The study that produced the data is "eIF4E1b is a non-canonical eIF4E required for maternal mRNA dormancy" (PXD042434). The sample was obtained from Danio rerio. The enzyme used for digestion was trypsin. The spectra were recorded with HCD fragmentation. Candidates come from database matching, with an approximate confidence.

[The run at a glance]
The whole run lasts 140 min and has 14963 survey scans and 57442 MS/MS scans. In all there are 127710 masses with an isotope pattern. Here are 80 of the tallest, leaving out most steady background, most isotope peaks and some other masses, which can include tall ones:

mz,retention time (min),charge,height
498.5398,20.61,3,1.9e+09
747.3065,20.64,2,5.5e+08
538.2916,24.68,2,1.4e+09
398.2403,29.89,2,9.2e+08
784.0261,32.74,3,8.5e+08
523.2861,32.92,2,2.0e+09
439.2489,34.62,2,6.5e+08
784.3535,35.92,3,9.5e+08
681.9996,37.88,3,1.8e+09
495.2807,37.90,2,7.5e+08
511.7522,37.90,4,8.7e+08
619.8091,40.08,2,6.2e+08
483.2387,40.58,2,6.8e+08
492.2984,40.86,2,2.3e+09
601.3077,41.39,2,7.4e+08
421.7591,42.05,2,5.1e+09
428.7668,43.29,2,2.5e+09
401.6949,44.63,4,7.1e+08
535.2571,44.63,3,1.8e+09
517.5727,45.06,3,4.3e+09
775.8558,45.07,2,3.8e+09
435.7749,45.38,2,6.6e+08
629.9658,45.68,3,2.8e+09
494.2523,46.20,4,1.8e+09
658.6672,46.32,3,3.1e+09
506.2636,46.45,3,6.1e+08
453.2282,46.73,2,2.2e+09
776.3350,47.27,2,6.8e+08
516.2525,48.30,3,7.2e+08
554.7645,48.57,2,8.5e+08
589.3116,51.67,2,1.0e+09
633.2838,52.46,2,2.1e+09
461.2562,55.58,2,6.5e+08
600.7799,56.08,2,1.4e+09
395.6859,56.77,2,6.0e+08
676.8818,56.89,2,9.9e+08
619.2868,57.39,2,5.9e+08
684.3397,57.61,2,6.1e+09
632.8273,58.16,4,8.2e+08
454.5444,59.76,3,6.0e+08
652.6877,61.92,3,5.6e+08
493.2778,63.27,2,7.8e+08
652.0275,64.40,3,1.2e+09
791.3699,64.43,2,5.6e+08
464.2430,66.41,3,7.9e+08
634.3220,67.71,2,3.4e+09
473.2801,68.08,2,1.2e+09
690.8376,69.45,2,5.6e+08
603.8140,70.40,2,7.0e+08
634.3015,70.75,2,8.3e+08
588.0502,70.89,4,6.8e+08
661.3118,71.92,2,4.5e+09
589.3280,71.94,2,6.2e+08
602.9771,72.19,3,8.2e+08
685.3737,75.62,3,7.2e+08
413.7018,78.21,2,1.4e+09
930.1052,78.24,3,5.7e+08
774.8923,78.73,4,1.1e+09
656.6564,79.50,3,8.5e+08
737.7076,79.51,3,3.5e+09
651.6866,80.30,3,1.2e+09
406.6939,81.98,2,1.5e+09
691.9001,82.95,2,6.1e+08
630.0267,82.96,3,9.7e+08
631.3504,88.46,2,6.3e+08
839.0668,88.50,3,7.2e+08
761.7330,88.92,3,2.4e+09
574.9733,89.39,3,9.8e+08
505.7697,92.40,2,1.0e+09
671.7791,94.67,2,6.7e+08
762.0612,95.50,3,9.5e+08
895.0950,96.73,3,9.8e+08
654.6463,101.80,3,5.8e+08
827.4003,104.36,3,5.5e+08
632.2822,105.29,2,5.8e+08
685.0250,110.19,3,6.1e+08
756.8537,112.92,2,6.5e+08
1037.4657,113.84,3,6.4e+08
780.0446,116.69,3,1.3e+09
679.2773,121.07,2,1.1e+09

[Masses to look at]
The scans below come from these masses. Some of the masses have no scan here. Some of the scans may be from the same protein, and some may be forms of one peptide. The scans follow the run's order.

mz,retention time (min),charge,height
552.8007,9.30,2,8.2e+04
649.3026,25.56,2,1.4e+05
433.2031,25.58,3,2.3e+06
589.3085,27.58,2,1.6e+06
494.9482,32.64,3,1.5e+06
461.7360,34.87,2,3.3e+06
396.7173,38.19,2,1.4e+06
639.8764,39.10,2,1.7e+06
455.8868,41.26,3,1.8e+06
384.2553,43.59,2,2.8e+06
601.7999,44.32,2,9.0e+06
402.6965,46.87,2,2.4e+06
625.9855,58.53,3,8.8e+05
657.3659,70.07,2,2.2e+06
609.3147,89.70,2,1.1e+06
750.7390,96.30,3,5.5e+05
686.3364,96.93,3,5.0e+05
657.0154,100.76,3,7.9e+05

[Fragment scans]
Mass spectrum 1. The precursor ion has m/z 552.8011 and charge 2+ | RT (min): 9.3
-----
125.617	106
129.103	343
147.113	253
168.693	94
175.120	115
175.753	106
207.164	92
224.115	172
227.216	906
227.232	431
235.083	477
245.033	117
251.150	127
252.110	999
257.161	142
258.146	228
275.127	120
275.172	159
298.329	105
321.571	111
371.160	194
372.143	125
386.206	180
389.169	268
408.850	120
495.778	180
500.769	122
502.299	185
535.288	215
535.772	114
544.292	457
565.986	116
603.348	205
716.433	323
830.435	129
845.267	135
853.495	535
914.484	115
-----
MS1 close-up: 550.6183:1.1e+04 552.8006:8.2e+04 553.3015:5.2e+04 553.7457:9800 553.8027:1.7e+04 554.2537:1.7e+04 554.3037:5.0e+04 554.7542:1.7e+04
Peaks accounted for: 129.103 (y1-H2O), 147.113 (y1), 224.115 (a2), 235.083 (b2-NH3), 251.150 (int HL), 252.110 (b2), 257.161 (y2-H2O), 258.146 (y2-NH3), 275.127 (int HH), 275.172 (y2), 371.160 (b3-H2O), 372.143 (b3-NH3), 386.206 (y3-NH3), 389.169 (b3), 495.778 (y8^2+), 502.299 (y4), 544.292 (p-NH3^2+), 603.348 (y5), 716.433 (y6), 830.435 (b7), 853.495 (y7)
Possible peptides:
1) NHHLTVQQK, probability 99%
Source protein: Small ribosomal subunit protein mS31 (mrps31, A2BEP0)

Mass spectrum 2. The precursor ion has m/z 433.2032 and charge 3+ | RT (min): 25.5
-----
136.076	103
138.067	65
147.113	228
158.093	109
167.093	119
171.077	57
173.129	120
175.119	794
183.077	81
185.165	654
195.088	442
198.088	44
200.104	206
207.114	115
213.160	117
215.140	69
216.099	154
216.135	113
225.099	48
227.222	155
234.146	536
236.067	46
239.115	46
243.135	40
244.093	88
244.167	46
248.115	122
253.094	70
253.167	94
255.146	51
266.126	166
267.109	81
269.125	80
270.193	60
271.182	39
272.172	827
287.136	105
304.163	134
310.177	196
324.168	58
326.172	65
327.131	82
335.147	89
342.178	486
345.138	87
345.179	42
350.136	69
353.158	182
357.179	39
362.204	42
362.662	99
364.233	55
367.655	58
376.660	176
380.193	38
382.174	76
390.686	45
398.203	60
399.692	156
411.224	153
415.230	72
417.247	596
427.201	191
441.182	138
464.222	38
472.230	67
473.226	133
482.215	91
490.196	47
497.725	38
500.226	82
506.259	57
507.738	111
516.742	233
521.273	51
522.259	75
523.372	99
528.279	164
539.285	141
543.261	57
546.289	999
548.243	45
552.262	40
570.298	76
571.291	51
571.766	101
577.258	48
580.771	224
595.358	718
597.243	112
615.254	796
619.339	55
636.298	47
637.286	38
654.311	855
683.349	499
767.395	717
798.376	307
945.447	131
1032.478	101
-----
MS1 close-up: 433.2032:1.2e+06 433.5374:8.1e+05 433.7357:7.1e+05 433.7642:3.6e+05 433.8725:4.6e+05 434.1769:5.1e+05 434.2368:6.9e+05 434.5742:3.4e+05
Peaks accounted for: 158.093 (y1-NH3), 167.093 (a2), 175.119 (y1), 195.088 (b2), 198.088 (int GAS-H2O), 215.140 (int EL-CO), 216.099 (int GAS), 225.099 (int DH-CO), 239.115 (int HE-CO), 243.135 (int EL), 248.115 (b3-H2O), 253.094 (int DH), 266.126 (b3), 267.109 (int HE), 287.136 (y2-NH3), 304.163 (y2), 335.147 (b4-H2O), 342.178 (y5^2+), 350.136 (int SFD), 353.158 (b4), 367.655 (b7-H2O^2+), 376.660 (b7^2+), 380.193 (int HEL), 390.686 (y6-H2O^2+), 399.692 (y6^2+), 417.247 (y3), 427.201 (p-H2O^3+), 441.182 (b8^2+), 464.222 (y7-H2O^2+), 472.230 (a5), 473.226 (y7^2+), 482.215 (b5-H2O), 497.725 (b9^2+), 500.226 (b5), 507.738 (y8-H2O^2+), 516.742 (y8^2+), 528.279 (y4-H2O), 543.261 (y9-H2O^2+), 546.289 (y4), 552.262 (y9^2+), 571.766 (y10-H2O^2+), 580.771 (y10^2+), 597.243 (b6-H2O), 615.254 (b6), 683.349 (y5), 798.376 (y6), 945.447 (y7), 1032.478 (y8)
Possible peptides:
1) HGASFDHELER, probability 99%
Source protein: Pre-mRNA-splicing factor 38B isoform X1 (prpf38b, A0AC58GN07)

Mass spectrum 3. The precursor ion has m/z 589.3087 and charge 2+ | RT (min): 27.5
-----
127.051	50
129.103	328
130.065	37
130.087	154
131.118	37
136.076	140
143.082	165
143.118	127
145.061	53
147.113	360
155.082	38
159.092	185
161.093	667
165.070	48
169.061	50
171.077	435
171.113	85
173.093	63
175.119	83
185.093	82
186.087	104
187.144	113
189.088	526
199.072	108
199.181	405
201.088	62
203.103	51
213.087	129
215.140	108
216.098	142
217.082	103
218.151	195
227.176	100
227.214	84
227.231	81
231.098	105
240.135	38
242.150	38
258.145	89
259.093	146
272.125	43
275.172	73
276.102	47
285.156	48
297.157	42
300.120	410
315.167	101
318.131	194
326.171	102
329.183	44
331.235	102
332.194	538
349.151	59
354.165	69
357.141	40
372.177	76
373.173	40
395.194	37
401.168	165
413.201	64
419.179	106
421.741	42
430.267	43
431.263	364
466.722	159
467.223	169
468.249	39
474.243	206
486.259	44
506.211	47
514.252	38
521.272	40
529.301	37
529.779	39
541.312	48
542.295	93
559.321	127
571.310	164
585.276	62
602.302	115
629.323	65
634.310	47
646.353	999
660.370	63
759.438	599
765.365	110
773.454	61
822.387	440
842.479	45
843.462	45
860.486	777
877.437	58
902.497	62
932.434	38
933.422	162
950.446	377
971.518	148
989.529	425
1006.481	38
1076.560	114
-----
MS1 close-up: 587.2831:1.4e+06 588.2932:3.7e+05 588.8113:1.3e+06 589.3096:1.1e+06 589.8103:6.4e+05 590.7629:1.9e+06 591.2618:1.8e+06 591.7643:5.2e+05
Peaks accounted for: 129.103 (y1-H2O), 130.087 (y1-NH3), 147.113 (y1), 161.093 (a2), 171.077 (b2-H2O), 186.087 (int GQ), 187.144 (int TL-CO), 189.088 (b2), 199.072 (int SE-H2O), 203.103 (int ET-CO), 213.087 (int ET-H2O), 215.140 (int TL), 216.098 (int SQ), 217.082 (int SE), 231.098 (int ET), 258.145 (y2-NH3), 275.172 (y2), 285.156 (int QVG), 300.120 (b3-H2O), 315.167 (y3-NH3), 318.131 (b3), 329.183 (int LSQ), 332.194 (y3), 401.168 (b4-H2O), 419.179 (b4), 421.741 (y8-H2O^2+), 431.263 (y4), 486.259 (y9-H2O^2+), 514.252 (b5-H2O), 529.779 (y10-H2O^2+), 542.295 (y5-NH3), 559.321 (y5), 629.323 (y6-NH3), 646.353 (y6), 759.438 (y7), 842.479 (y8-H2O), 843.462 (y8-NH3), 860.486 (y8), 971.518 (y9-H2O), 989.529 (y9), 1076.560 (y10)
Possible peptides:
1) TSETLSQVGQK, probability 99%
Source protein: Tumor protein D52 isoform X1 (tpd52, A0A8M2B6H9)

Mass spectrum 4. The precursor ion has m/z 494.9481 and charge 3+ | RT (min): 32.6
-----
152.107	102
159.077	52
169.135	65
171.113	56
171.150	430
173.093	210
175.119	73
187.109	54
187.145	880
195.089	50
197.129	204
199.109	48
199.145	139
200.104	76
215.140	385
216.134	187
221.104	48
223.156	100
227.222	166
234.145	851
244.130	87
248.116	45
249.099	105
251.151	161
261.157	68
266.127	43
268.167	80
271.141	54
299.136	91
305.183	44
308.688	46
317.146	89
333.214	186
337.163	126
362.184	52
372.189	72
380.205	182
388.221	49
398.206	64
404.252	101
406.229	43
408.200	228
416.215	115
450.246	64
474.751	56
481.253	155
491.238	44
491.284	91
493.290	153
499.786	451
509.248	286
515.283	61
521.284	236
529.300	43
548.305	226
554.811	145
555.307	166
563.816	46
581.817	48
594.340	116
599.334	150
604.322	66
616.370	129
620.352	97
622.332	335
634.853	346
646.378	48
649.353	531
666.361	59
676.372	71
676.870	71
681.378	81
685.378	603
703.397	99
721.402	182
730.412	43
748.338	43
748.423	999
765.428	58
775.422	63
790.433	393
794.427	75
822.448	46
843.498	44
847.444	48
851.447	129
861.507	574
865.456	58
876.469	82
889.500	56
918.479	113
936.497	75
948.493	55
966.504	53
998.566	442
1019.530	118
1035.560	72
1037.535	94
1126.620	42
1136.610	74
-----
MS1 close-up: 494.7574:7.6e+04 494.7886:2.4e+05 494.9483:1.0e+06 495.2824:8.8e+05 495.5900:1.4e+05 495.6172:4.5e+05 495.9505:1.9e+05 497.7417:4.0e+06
Peaks accounted for: 159.077 (int TG), 171.113 (int AV), 173.093 (int TA), 187.109 (int VS), 187.145 (a2), 197.129 (b2-H2O), 200.104 (int AQ), 215.140 (b2), 216.134 (y2-H2O), 223.156 (int HI-CO), 234.145 (y2), 244.130 (int TAA), 251.151 (int HI), 266.127 (int QH), 268.167 (b3-H2O), 271.141 (int AAQ), 317.146 (int TGSA), 333.214 (y3), 337.163 (int AQH), 372.189 (int TAAQ), 404.252 (y4), 408.200 (int AAQH), 450.246 (int AQHI), 491.284 (y5), 499.786 (y10^2+), 548.305 (y6), 554.811 (y11-H2O^2+), 555.307 (y11-NH3^2+), 563.816 (y11^2+), 594.340 (a6), 599.334 (y12^2+), 604.322 (b6-H2O), 622.332 (b6), 634.853 (y13^2+), 649.353 (y7), 676.372 (y14-H2O^2+), 676.870 (y14-NH3^2+), 685.378 (y14^2+), 730.412 (y8-H2O), 748.423 (y8), 843.498 (y9-H2O), 861.507 (y9), 998.566 (y10), 1126.620 (y11)
Possible peptides:
1) ITAAQHIVTGSAVSK, probability 99%
Source protein: Phosphatidylinositol binding clathrin assembly protein a isoform X1 (picalma, A0AC58GJ72)

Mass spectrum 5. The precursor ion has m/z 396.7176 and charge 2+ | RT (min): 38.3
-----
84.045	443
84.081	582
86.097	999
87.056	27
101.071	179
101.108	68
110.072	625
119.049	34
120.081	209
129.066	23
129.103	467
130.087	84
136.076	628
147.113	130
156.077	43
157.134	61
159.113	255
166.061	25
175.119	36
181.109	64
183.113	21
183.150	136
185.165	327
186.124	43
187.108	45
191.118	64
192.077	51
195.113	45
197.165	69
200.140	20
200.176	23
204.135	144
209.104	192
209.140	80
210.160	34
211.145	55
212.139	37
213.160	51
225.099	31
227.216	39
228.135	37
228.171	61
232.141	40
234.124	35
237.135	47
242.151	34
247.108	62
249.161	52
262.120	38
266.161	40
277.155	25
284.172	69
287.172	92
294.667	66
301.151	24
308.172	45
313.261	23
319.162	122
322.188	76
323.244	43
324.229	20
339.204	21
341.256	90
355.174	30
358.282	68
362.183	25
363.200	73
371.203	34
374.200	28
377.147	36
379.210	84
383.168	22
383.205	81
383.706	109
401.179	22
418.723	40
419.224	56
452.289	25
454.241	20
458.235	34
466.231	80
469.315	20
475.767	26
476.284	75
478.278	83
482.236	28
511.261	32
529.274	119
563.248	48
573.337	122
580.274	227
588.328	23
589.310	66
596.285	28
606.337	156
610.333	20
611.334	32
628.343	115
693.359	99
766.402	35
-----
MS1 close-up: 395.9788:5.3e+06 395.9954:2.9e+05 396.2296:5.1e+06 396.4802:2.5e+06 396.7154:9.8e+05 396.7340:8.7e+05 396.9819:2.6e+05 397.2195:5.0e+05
Peaks accounted for: 84.081 (imm K-NH3), 86.097 (imm L/I), 87.056 (imm N), 101.108 (imm K), 120.081 (imm F), 129.103 (y1-H2O), 130.087 (y1-NH3), 147.113 (y1), 185.165 (a2), 186.124 (y2-H2O), 187.108 (y2-NH3), 204.135 (y2), 213.160 (b2), 301.151 (y3-H2O), 319.162 (y3), 377.147 (int NFD), 466.231 (y4), 563.248 (y5-NH3), 580.274 (y5), 693.359 (y6)
Possible peptides:
1) VINFDGK, probability 98%
Source protein: Si:dkey-261h17.1 (cd34, E9QH19)
Likely interfering peptide: KVIQYLAHVASSHK (4+, m/z 395.98): 228.171 (b2), 284.172 (y2), 341.256 (b3), 371.203 (y3), 458.235 (y4), 469.315 (b4), 529.274 (y5), 628.343 (y6)

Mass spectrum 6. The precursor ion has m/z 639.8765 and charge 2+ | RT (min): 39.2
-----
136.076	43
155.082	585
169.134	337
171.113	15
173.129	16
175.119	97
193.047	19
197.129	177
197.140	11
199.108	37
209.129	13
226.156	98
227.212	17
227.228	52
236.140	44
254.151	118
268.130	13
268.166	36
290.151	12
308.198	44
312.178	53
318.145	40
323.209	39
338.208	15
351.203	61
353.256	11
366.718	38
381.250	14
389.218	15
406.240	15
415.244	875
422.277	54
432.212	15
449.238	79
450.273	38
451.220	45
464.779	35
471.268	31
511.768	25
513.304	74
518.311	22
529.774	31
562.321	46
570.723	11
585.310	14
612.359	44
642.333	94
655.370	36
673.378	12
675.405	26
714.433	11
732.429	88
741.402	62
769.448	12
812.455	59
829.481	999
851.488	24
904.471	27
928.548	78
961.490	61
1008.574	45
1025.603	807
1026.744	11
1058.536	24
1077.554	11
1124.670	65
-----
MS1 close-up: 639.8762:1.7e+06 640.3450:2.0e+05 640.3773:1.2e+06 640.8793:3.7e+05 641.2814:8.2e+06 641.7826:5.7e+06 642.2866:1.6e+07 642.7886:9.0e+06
Peaks accounted for: no assignments
Possible peptides: not identified

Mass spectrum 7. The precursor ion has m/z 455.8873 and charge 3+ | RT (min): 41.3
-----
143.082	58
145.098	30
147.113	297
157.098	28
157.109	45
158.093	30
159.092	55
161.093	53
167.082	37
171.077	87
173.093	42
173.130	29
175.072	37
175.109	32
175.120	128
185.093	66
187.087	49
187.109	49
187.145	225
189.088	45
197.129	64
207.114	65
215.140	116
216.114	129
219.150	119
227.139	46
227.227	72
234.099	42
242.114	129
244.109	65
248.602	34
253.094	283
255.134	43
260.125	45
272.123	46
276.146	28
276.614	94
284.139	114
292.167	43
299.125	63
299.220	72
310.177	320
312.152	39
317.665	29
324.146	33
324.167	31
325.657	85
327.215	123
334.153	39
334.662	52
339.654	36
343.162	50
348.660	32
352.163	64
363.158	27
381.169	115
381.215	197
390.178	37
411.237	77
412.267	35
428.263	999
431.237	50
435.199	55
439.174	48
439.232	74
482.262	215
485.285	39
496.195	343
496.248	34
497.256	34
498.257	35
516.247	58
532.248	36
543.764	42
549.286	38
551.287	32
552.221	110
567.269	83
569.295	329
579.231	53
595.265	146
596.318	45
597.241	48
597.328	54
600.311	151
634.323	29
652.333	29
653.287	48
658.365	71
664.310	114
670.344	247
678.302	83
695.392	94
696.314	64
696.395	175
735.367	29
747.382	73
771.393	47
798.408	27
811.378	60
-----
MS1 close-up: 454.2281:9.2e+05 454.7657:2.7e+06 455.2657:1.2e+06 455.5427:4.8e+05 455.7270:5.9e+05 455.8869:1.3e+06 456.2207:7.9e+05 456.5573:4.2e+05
Peaks accounted for: 147.113 (y1), 159.092 (imm W), 216.114 (a2), 242.114 (int STA-H2O), 244.109 (b2), 248.602 (b4^2+), 260.125 (int STA), 276.146 (y5-H2O^2+), 292.167 (y2-H2O), 310.177 (y2), 339.654 (b6-H2O^2+), 348.660 (b6^2+), 352.163 (int HDV), 363.158 (b3-H2O), 381.169 (b3), 381.215 (y3), 390.178 (b7-H2O^2+), 439.174 (int WHD), 482.262 (y4), 496.195 (b4), 551.287 (y5-H2O), 567.269 (a5), 569.295 (y5), 595.265 (b5), 652.333 (y6-H2O), 670.344 (y6), 678.302 (b6-H2O), 696.314 (b6), 771.393 (y7)
Possible peptides:
1) GWHDVTTSTAYK, probability 99%
Source protein: Tumor protein D52 isoform X1 (tpd52, A0A8M2B6H9)

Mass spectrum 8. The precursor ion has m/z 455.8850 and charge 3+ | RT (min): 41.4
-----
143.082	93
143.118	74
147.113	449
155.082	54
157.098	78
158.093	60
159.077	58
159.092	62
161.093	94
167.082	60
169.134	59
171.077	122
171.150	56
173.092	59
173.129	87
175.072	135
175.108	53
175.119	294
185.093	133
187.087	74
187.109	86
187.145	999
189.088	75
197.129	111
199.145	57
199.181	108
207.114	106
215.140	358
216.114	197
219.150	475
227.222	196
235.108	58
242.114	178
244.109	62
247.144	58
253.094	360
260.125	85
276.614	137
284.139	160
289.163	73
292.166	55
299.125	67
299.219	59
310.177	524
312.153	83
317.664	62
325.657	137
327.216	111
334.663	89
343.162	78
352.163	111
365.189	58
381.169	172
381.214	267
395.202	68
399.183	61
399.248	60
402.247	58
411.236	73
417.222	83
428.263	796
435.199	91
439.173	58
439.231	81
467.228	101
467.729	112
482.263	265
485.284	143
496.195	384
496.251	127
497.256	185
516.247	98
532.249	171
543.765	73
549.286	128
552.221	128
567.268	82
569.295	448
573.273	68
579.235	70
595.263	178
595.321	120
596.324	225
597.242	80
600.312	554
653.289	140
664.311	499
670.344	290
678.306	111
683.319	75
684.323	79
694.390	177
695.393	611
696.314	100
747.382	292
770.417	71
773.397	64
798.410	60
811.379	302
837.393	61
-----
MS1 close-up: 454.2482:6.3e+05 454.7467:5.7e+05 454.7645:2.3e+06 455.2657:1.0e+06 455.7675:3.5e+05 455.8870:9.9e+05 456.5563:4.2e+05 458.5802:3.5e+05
The same precursor as scan 7 and at about the same time. Recurring here: scan 7's b5, b6, y1, y2, y3, y4, y5 and y6.
Peaks accounted for: 147.113 (y1), 159.092 (imm W), 216.114 (a2), 242.114 (int STA-H2O), 244.109 (b2), 260.125 (int STA), 292.166 (y2-H2O), 310.177 (y2), 352.163 (int HDV), 381.169 (b3), 381.214 (y3), 399.183 (b7^2+), 439.173 (int WHD), 482.263 (y4), 496.195 (b4), 567.268 (a5), 569.295 (y5), 595.263 (b5), 670.344 (y6), 678.306 (b6-H2O), 696.314 (b6)
Possible peptides:
1) GWHDVTTSTAYK, probability 99%
Source protein: Tumor protein D52 isoform X1 (tpd52, A0A8M2B6H9)

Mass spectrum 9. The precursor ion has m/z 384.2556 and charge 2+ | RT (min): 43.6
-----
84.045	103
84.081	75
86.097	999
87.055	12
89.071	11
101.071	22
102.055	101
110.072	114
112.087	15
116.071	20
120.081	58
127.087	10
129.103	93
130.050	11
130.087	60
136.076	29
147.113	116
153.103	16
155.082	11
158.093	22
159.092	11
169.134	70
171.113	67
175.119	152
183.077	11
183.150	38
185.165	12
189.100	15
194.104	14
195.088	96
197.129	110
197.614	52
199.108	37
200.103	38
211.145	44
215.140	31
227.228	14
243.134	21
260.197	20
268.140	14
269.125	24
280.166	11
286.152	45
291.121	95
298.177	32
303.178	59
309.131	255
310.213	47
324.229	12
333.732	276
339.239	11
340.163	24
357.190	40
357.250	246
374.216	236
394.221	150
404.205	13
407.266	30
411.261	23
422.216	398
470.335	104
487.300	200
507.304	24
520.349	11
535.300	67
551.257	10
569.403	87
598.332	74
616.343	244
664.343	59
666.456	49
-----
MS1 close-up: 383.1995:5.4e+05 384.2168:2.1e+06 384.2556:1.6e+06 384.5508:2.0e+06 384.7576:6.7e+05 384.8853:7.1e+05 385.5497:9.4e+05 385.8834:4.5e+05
Peaks accounted for: no assignments
Possible peptides: no confident match

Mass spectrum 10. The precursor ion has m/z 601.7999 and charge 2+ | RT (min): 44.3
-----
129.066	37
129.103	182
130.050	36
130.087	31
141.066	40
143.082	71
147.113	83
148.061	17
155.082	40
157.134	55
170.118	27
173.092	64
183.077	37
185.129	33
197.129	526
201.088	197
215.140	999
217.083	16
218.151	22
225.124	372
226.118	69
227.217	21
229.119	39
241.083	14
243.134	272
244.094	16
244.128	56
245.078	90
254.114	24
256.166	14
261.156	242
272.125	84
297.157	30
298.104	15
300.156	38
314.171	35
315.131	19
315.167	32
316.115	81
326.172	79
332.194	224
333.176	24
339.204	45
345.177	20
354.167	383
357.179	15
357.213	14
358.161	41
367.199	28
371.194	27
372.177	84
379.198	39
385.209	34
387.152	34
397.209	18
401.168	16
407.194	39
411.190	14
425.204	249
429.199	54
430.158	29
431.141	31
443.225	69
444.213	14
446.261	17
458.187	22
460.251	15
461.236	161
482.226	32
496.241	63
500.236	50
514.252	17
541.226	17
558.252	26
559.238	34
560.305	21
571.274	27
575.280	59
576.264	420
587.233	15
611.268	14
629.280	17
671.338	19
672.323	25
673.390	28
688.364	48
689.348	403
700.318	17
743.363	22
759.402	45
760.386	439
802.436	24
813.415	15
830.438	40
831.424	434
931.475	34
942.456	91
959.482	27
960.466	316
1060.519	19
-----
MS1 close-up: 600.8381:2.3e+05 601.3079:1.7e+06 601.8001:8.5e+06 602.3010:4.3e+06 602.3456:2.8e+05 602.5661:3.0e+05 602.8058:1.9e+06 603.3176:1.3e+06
Peaks accounted for: 129.103 (y1-H2O), 130.087 (y1-NH3), 143.082 (b2), 147.113 (y1), 218.151 (y2), 244.128 (a3), 254.114 (b3-H2O), 272.125 (b3), 315.167 (y3-H2O), 333.176 (y3), 401.168 (b4), 446.261 (y4), 560.305 (y5), 673.390 (y6), 802.436 (y7), 931.475 (y8), 1060.519 (y9)
Possible peptides:
1) AAEEELNIDAK, probability 90%
Source protein: Mitochondrial inner membrane m-AAA protease component paraplegin (spg7, E7F2S4)
Likely interfering peptide: ELEAAIDQANK (2+, m/z 601.31): 243.134 (b2), 261.156 (y2), 332.194 (y3), 372.177 (b3), 460.251 (y4), 514.252 (b5), 575.280 (y5), 688.364 (y6), 759.402 (y7), 830.438 (y8), 959.482 (y9)

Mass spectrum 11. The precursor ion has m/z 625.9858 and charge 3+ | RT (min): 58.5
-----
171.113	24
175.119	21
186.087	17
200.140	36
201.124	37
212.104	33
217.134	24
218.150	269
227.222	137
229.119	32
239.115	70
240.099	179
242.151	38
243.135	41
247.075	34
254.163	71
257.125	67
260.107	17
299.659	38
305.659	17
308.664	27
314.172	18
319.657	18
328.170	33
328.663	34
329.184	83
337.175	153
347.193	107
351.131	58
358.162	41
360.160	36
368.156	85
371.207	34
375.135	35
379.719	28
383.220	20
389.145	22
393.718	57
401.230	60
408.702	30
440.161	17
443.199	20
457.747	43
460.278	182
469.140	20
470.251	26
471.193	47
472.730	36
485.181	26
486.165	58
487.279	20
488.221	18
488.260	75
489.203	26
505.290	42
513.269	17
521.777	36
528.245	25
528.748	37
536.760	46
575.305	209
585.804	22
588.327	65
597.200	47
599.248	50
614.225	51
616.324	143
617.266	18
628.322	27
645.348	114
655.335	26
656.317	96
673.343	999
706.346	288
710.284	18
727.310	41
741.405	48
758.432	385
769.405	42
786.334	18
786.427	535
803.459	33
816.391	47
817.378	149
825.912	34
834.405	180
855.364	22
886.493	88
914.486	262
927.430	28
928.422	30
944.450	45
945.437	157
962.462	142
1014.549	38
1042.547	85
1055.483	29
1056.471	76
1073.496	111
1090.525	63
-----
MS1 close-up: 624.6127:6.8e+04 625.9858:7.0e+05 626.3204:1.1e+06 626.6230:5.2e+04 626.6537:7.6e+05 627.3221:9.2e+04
Peaks accounted for: 171.113 (int GL), 186.087 (int QG), 200.140 (y2-H2O), 201.124 (y2-NH3), 218.150 (y2), 229.119 (int DL), 242.151 (int LQ), 243.135 (int LE), 247.075 (int MD), 254.163 (b2), 257.125 (int QQ), 260.107 (int QM), 299.659 (b5-H2O^2+), 308.664 (b5^2+), 314.172 (int LEA), 328.170 (b6-H2O^2+), 328.663 (b6-NH3^2+), 329.184 (y3-H2O), 337.175 (b6^2+), 347.193 (y3), 358.162 (int DLE), 360.160 (int MDL), 375.135 (int QMD), 383.220 (b3-H2O), 393.718 (b7^2+), 401.230 (b3), 408.702 (y7-H2O^2+), 457.747 (b8^2+), 460.278 (y4), 470.251 (b4-H2O), 472.730 (y8-H2O^2+), 488.221 (int QMDL), 488.260 (b4), 489.203 (int MDLE), 521.777 (b9^2+), 536.760 (y9-H2O^2+), 575.305 (y5), 585.804 (b10^2+), 588.327 (a5), 616.324 (b5), 645.348 (a6), 655.335 (b6-H2O), 656.317 (b6-NH3), 673.343 (b6), 706.346 (y6), 758.432 (a7), 769.405 (b7-NH3), 786.427 (b7), 816.391 (y7-H2O), 817.378 (y7-NH3), 834.405 (y7), 886.493 (a8), 914.486 (b8), 944.450 (y8-H2O), 945.437 (y8-NH3), 962.462 (y8), 1014.549 (a9), 1042.547 (b9), 1073.496 (y9-NH3), 1090.525 (y9)
Possible peptides:
1) RPFSQGLQQQMDLEAK, probability 99%
Source protein: Mitochondrial inner membrane m-AAA protease component paraplegin (spg7, E7F2S4)

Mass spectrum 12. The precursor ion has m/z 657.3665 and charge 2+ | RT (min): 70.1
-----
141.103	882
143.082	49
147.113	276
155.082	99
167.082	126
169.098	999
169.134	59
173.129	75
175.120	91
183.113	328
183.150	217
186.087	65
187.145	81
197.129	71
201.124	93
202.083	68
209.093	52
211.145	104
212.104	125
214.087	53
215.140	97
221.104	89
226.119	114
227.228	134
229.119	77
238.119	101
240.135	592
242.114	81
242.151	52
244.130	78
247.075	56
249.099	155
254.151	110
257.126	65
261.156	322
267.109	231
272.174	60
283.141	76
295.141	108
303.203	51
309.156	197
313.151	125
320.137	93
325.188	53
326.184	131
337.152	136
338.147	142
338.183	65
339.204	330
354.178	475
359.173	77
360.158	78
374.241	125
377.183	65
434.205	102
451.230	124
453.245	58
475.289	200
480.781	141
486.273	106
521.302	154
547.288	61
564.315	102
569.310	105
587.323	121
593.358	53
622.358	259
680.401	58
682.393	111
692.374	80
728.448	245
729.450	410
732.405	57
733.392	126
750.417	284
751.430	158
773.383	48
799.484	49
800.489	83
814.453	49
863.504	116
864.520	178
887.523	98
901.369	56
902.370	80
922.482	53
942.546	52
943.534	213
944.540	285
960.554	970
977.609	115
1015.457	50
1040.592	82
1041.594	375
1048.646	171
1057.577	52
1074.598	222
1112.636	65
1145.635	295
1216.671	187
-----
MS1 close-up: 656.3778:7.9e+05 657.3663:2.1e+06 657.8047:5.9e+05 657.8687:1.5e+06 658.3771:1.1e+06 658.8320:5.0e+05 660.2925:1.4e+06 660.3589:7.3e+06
Peaks accounted for: 141.103 (a2), 143.082 (int AA), 147.113 (y1), 169.098 (b2), 183.150 (int PI-CO), 186.087 (int AN), 187.145 (int TL-CO), 197.129 (int TL-H2O), 211.145 (int PI), 212.104 (int NP), 215.140 (int TL), 240.135 (b3), 242.151 (int IQ), 244.130 (y2-NH3), 257.126 (int AAN), 261.156 (y2), 283.141 (int ANP), 325.188 (int NPI), 326.184 (a4), 337.152 (b4-NH3), 339.204 (int PIQ), 354.178 (b4), 359.173 (int QFT-H2O), 374.241 (y3), 377.183 (int QFT), 434.205 (b5-NH3), 451.230 (b5), 453.245 (int NPIQ), 475.289 (y4), 480.781 (y8^2+), 486.273 (int PIQF), 547.288 (b6-NH3), 564.315 (b6), 587.323 (int PIQFT), 622.358 (y5), 692.374 (b7), 732.405 (y6-H2O), 733.392 (y6-NH3), 750.417 (y6), 863.504 (y7), 922.482 (b9-H2O), 942.546 (y8-H2O), 943.534 (y8-NH3), 960.554 (y8), 1057.577 (y9-NH3), 1074.598 (y9), 1145.635 (y10), 1216.671 (y11)
Possible peptides:
1) PAANPIQFTLNK, probability 99%
Source protein: Ribonucleoside-diphosphate reductase (rrm1, F1R2K9)

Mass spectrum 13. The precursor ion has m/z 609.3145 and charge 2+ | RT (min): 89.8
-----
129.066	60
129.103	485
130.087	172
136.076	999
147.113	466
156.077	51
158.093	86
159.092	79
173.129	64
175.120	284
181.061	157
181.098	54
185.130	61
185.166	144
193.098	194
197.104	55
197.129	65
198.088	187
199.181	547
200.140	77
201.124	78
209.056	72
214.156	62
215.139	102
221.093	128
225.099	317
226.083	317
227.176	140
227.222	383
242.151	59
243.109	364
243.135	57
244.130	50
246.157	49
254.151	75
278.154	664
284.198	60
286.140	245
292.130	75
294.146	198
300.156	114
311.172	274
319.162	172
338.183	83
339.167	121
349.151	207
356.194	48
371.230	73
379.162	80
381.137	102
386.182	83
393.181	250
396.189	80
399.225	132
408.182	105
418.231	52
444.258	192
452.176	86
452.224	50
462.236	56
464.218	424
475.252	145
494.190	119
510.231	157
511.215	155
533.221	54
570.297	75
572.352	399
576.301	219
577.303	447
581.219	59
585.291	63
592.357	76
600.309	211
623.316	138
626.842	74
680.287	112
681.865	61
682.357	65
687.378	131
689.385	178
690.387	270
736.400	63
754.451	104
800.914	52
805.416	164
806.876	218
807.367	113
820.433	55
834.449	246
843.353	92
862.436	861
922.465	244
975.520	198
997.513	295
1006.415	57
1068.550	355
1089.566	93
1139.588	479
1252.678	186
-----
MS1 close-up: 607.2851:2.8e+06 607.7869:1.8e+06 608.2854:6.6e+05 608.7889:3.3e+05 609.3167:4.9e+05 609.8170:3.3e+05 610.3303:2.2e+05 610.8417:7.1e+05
Peaks accounted for: 129.103 (y1-H2O), 130.087 (y1-NH3), 147.113 (y1), 225.099 (b2-H2O), 226.083 (b2-NH3), 243.109 (b2), 278.154 (y2), 286.140 (int IGD), 300.156 (int IAD), 338.183 (b3-H2O), 339.167 (b3-NH3), 356.194 (b3), 393.181 (y3), 396.189 (b4-NH3), 399.225 (int IGDI), 464.218 (y4), 510.231 (b5-H2O), 511.215 (b5-NH3), 577.303 (y5), 600.309 (p-H2O^2+), 623.316 (b6-H2O), 690.387 (y6), 736.400 (b7-H2O), 805.416 (y7), 862.436 (y8), 922.465 (b9-H2O), 975.520 (y9), 1089.566 (y10)
Possible peptides:
1) QNIGDIIADMK, probability 99%
Source protein: Small ribosomal subunit protein mS31 (mrps31, A2BEP0)
Likely interfering peptide: TFHM[Oxidation]FYYMLTGVGDK (3+, m/z 609.28): 319.162 (y3), 386.182 (b3), 418.231 (y4), 475.252 (y5), 533.221 (b4), 576.301 (y6), 680.287 (b5), 689.385 (y7), 843.353 (b6), 1006.415 (b7)

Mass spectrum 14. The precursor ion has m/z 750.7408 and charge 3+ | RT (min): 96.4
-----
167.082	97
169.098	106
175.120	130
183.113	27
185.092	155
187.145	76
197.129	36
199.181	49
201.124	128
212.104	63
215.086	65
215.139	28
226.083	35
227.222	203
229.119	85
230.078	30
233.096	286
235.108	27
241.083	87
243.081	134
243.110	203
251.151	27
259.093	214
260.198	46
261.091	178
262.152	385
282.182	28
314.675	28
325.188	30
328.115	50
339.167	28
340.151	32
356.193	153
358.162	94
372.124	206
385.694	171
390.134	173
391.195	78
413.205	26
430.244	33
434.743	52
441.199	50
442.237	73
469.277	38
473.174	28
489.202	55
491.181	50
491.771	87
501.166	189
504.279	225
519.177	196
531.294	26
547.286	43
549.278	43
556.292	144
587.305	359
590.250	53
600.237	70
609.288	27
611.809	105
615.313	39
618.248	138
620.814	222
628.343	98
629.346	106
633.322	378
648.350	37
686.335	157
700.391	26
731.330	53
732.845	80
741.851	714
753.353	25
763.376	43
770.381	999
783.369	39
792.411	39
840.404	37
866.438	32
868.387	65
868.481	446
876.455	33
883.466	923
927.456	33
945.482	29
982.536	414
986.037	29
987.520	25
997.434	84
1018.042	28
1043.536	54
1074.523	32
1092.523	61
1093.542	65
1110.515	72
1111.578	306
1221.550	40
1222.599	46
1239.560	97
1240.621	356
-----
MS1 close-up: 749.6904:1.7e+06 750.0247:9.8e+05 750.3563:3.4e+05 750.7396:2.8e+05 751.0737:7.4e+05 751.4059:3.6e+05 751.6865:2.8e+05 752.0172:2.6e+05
Peaks accounted for: 226.083 (b2-NH3), 243.110 (b2), 260.198 (y2), 339.167 (b3-NH3), 356.193 (b3), 434.743 (y8^2+), 469.277 (b4), 587.305 (y5), 700.391 (y6), 868.481 (y8), 927.456 (b9)
Possible peptides:
1) NQIIAQN[Deamidated]GSIQTIPAIPDDLK, probability 45%
2) something else, probability 55%
Source protein: Ribonucleoside-diphosphate reductase (rrm1, F1R2K9), if the peptide is right

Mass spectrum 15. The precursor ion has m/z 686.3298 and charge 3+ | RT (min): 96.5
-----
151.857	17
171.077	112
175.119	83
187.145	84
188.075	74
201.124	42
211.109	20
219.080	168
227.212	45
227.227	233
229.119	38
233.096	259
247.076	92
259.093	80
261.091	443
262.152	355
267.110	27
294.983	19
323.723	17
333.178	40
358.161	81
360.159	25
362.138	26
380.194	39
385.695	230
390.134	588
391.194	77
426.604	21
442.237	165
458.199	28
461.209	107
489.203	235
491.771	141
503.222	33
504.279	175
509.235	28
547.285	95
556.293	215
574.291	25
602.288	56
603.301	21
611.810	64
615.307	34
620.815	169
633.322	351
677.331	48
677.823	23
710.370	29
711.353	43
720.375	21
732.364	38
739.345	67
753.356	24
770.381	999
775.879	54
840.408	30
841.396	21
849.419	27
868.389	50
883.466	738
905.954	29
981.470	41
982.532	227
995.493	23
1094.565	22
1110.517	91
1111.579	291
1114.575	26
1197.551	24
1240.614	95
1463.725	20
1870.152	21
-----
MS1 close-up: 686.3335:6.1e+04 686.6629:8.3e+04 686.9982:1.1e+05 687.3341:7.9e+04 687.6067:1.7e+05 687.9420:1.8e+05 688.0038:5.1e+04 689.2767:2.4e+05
Peaks accounted for: 219.080 (a2), 247.076 (b2), 333.178 (y3), 360.159 (b3), 710.370 (y6), 732.364 (y12^2+), 775.879 (y13^2+), 840.408 (y14-H2O^2+), 849.419 (y14^2+), 905.954 (y15^2+), 1114.575 (y9), 1463.725 (y12)
Possible peptides:
1) DMLFSPDHQYIYTLADK, probability 70%
2) something else, probability 30%
Source protein: Plexin-A1 (plxna1a, A0A8M6Z3W4), if the peptide is right

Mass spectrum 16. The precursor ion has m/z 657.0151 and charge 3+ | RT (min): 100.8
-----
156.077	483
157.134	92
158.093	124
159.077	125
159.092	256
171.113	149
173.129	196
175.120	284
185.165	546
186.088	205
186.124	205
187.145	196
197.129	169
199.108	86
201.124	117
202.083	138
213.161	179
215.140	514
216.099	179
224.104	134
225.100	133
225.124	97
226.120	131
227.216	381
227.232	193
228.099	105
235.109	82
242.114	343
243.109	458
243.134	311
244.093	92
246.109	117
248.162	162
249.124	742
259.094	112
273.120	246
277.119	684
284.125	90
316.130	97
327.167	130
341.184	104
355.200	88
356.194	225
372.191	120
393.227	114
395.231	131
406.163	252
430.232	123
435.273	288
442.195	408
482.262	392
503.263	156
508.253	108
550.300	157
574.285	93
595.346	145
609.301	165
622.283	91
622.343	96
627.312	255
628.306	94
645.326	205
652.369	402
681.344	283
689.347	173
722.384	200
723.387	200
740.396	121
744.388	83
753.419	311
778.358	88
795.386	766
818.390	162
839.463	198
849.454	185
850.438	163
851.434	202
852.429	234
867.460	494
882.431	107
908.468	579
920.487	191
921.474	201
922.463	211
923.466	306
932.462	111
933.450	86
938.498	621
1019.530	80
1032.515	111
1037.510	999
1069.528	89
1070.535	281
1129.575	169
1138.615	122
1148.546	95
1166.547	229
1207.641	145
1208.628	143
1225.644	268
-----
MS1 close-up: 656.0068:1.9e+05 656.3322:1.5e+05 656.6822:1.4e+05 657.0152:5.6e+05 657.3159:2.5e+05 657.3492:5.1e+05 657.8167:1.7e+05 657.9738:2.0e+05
Peaks accounted for: 159.077 (b2), 242.114 (b3-H2O), 248.162 (y2), 273.120 (int SNA), 355.200 (b4-H2O), 372.191 (int SNAV), 395.231 (y3), 482.262 (y4), 574.285 (b6), 595.346 (y5), 627.312 (b7-H2O), 645.326 (b7), 652.369 (y6), 744.388 (b8), 753.419 (y7), 849.454 (y8-H2O), 850.438 (y8-NH3), 867.460 (y8), 920.487 (y9-H2O), 921.474 (y9-NH3), 938.498 (y9), 1138.615 (y11), 1207.641 (y12-H2O), 1208.628 (y12-NH3), 1225.644 (y12)
Possible peptides:
1) ASTLSNAVSSLANTGISFTK, probability 99%
Source protein: Phosphatidylinositol binding clathrin assembly protein a isoform X1 (picalma, A0AC58GJ72)
Likely interfering peptide: FEELNMDLFR (2+, m/z 657.31): 175.120 (y1), 277.119 (b2), 406.163 (b3), 435.273 (y3), 550.300 (y4), 681.344 (y5), 795.386 (y6), 908.468 (y7), 1037.510 (y8)

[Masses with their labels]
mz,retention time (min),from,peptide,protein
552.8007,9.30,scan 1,NHHLTVQQK,mrps31
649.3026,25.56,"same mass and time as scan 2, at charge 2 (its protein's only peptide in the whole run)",HGASFDHELER,prpf38b (rests on one peptide)
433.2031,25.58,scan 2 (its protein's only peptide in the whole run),HGASFDHELER,prpf38b (rests on one peptide)
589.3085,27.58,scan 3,TSETLSQVGQK,tpd52
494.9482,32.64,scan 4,ITAAQHIVTGSAVSK,picalma
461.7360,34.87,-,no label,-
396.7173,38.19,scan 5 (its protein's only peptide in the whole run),VINFDGK,cd34 (rests on one peptide)
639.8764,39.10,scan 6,no label,-
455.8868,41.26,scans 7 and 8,GWHDVTTSTAYK,tpd52
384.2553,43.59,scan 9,no label,-
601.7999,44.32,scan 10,AAEEELNIDAK,spg7
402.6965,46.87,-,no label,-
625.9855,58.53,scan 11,RPFSQGLQQQMDLEAK,spg7
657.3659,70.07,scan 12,PAANPIQFTLNK,rrm1
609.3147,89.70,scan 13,QNIGDIIADMK,mrps31
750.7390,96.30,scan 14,NQIIAQN[Deamidated]GSIQTIPAIPDDLK (only a guess),"rrm1, if the peptide is right"
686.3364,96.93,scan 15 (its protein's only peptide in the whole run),DMLFSPDHQYIYTLADK (uncertain),"plxna1a, if the peptide is right (rests on one peptide)"
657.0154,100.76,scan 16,ASTLSNAVSSLANTGISFTK,picalma

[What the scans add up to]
- Scans 1 and 13: 2 peptides of Small ribosomal subunit protein mS31 (mrps31, A2BEP0). These scans cover residues 232-242 and 397-405 of its 428 residues.
- Scans 3, 7 and 8: 2 peptides of Tumor protein D52 isoform X1 (tpd52, A0A8M2B6H9). These scans cover residues 124-135 and 137-147 of its 246 residues.
- Scans 4 and 16: 2 peptides of Phosphatidylinositol binding clathrin assembly protein a isoform X1 (picalma, A0AC58GJ72). These scans cover residues 10-24 and 299-318 of its 712 residues.
- Scans 10 and 11: 2 peptides of Mitochondrial inner membrane m-AAA protease component paraplegin (spg7, E7F2S4). These scans cover residues 219-229 and 679-694 of its 788 residues.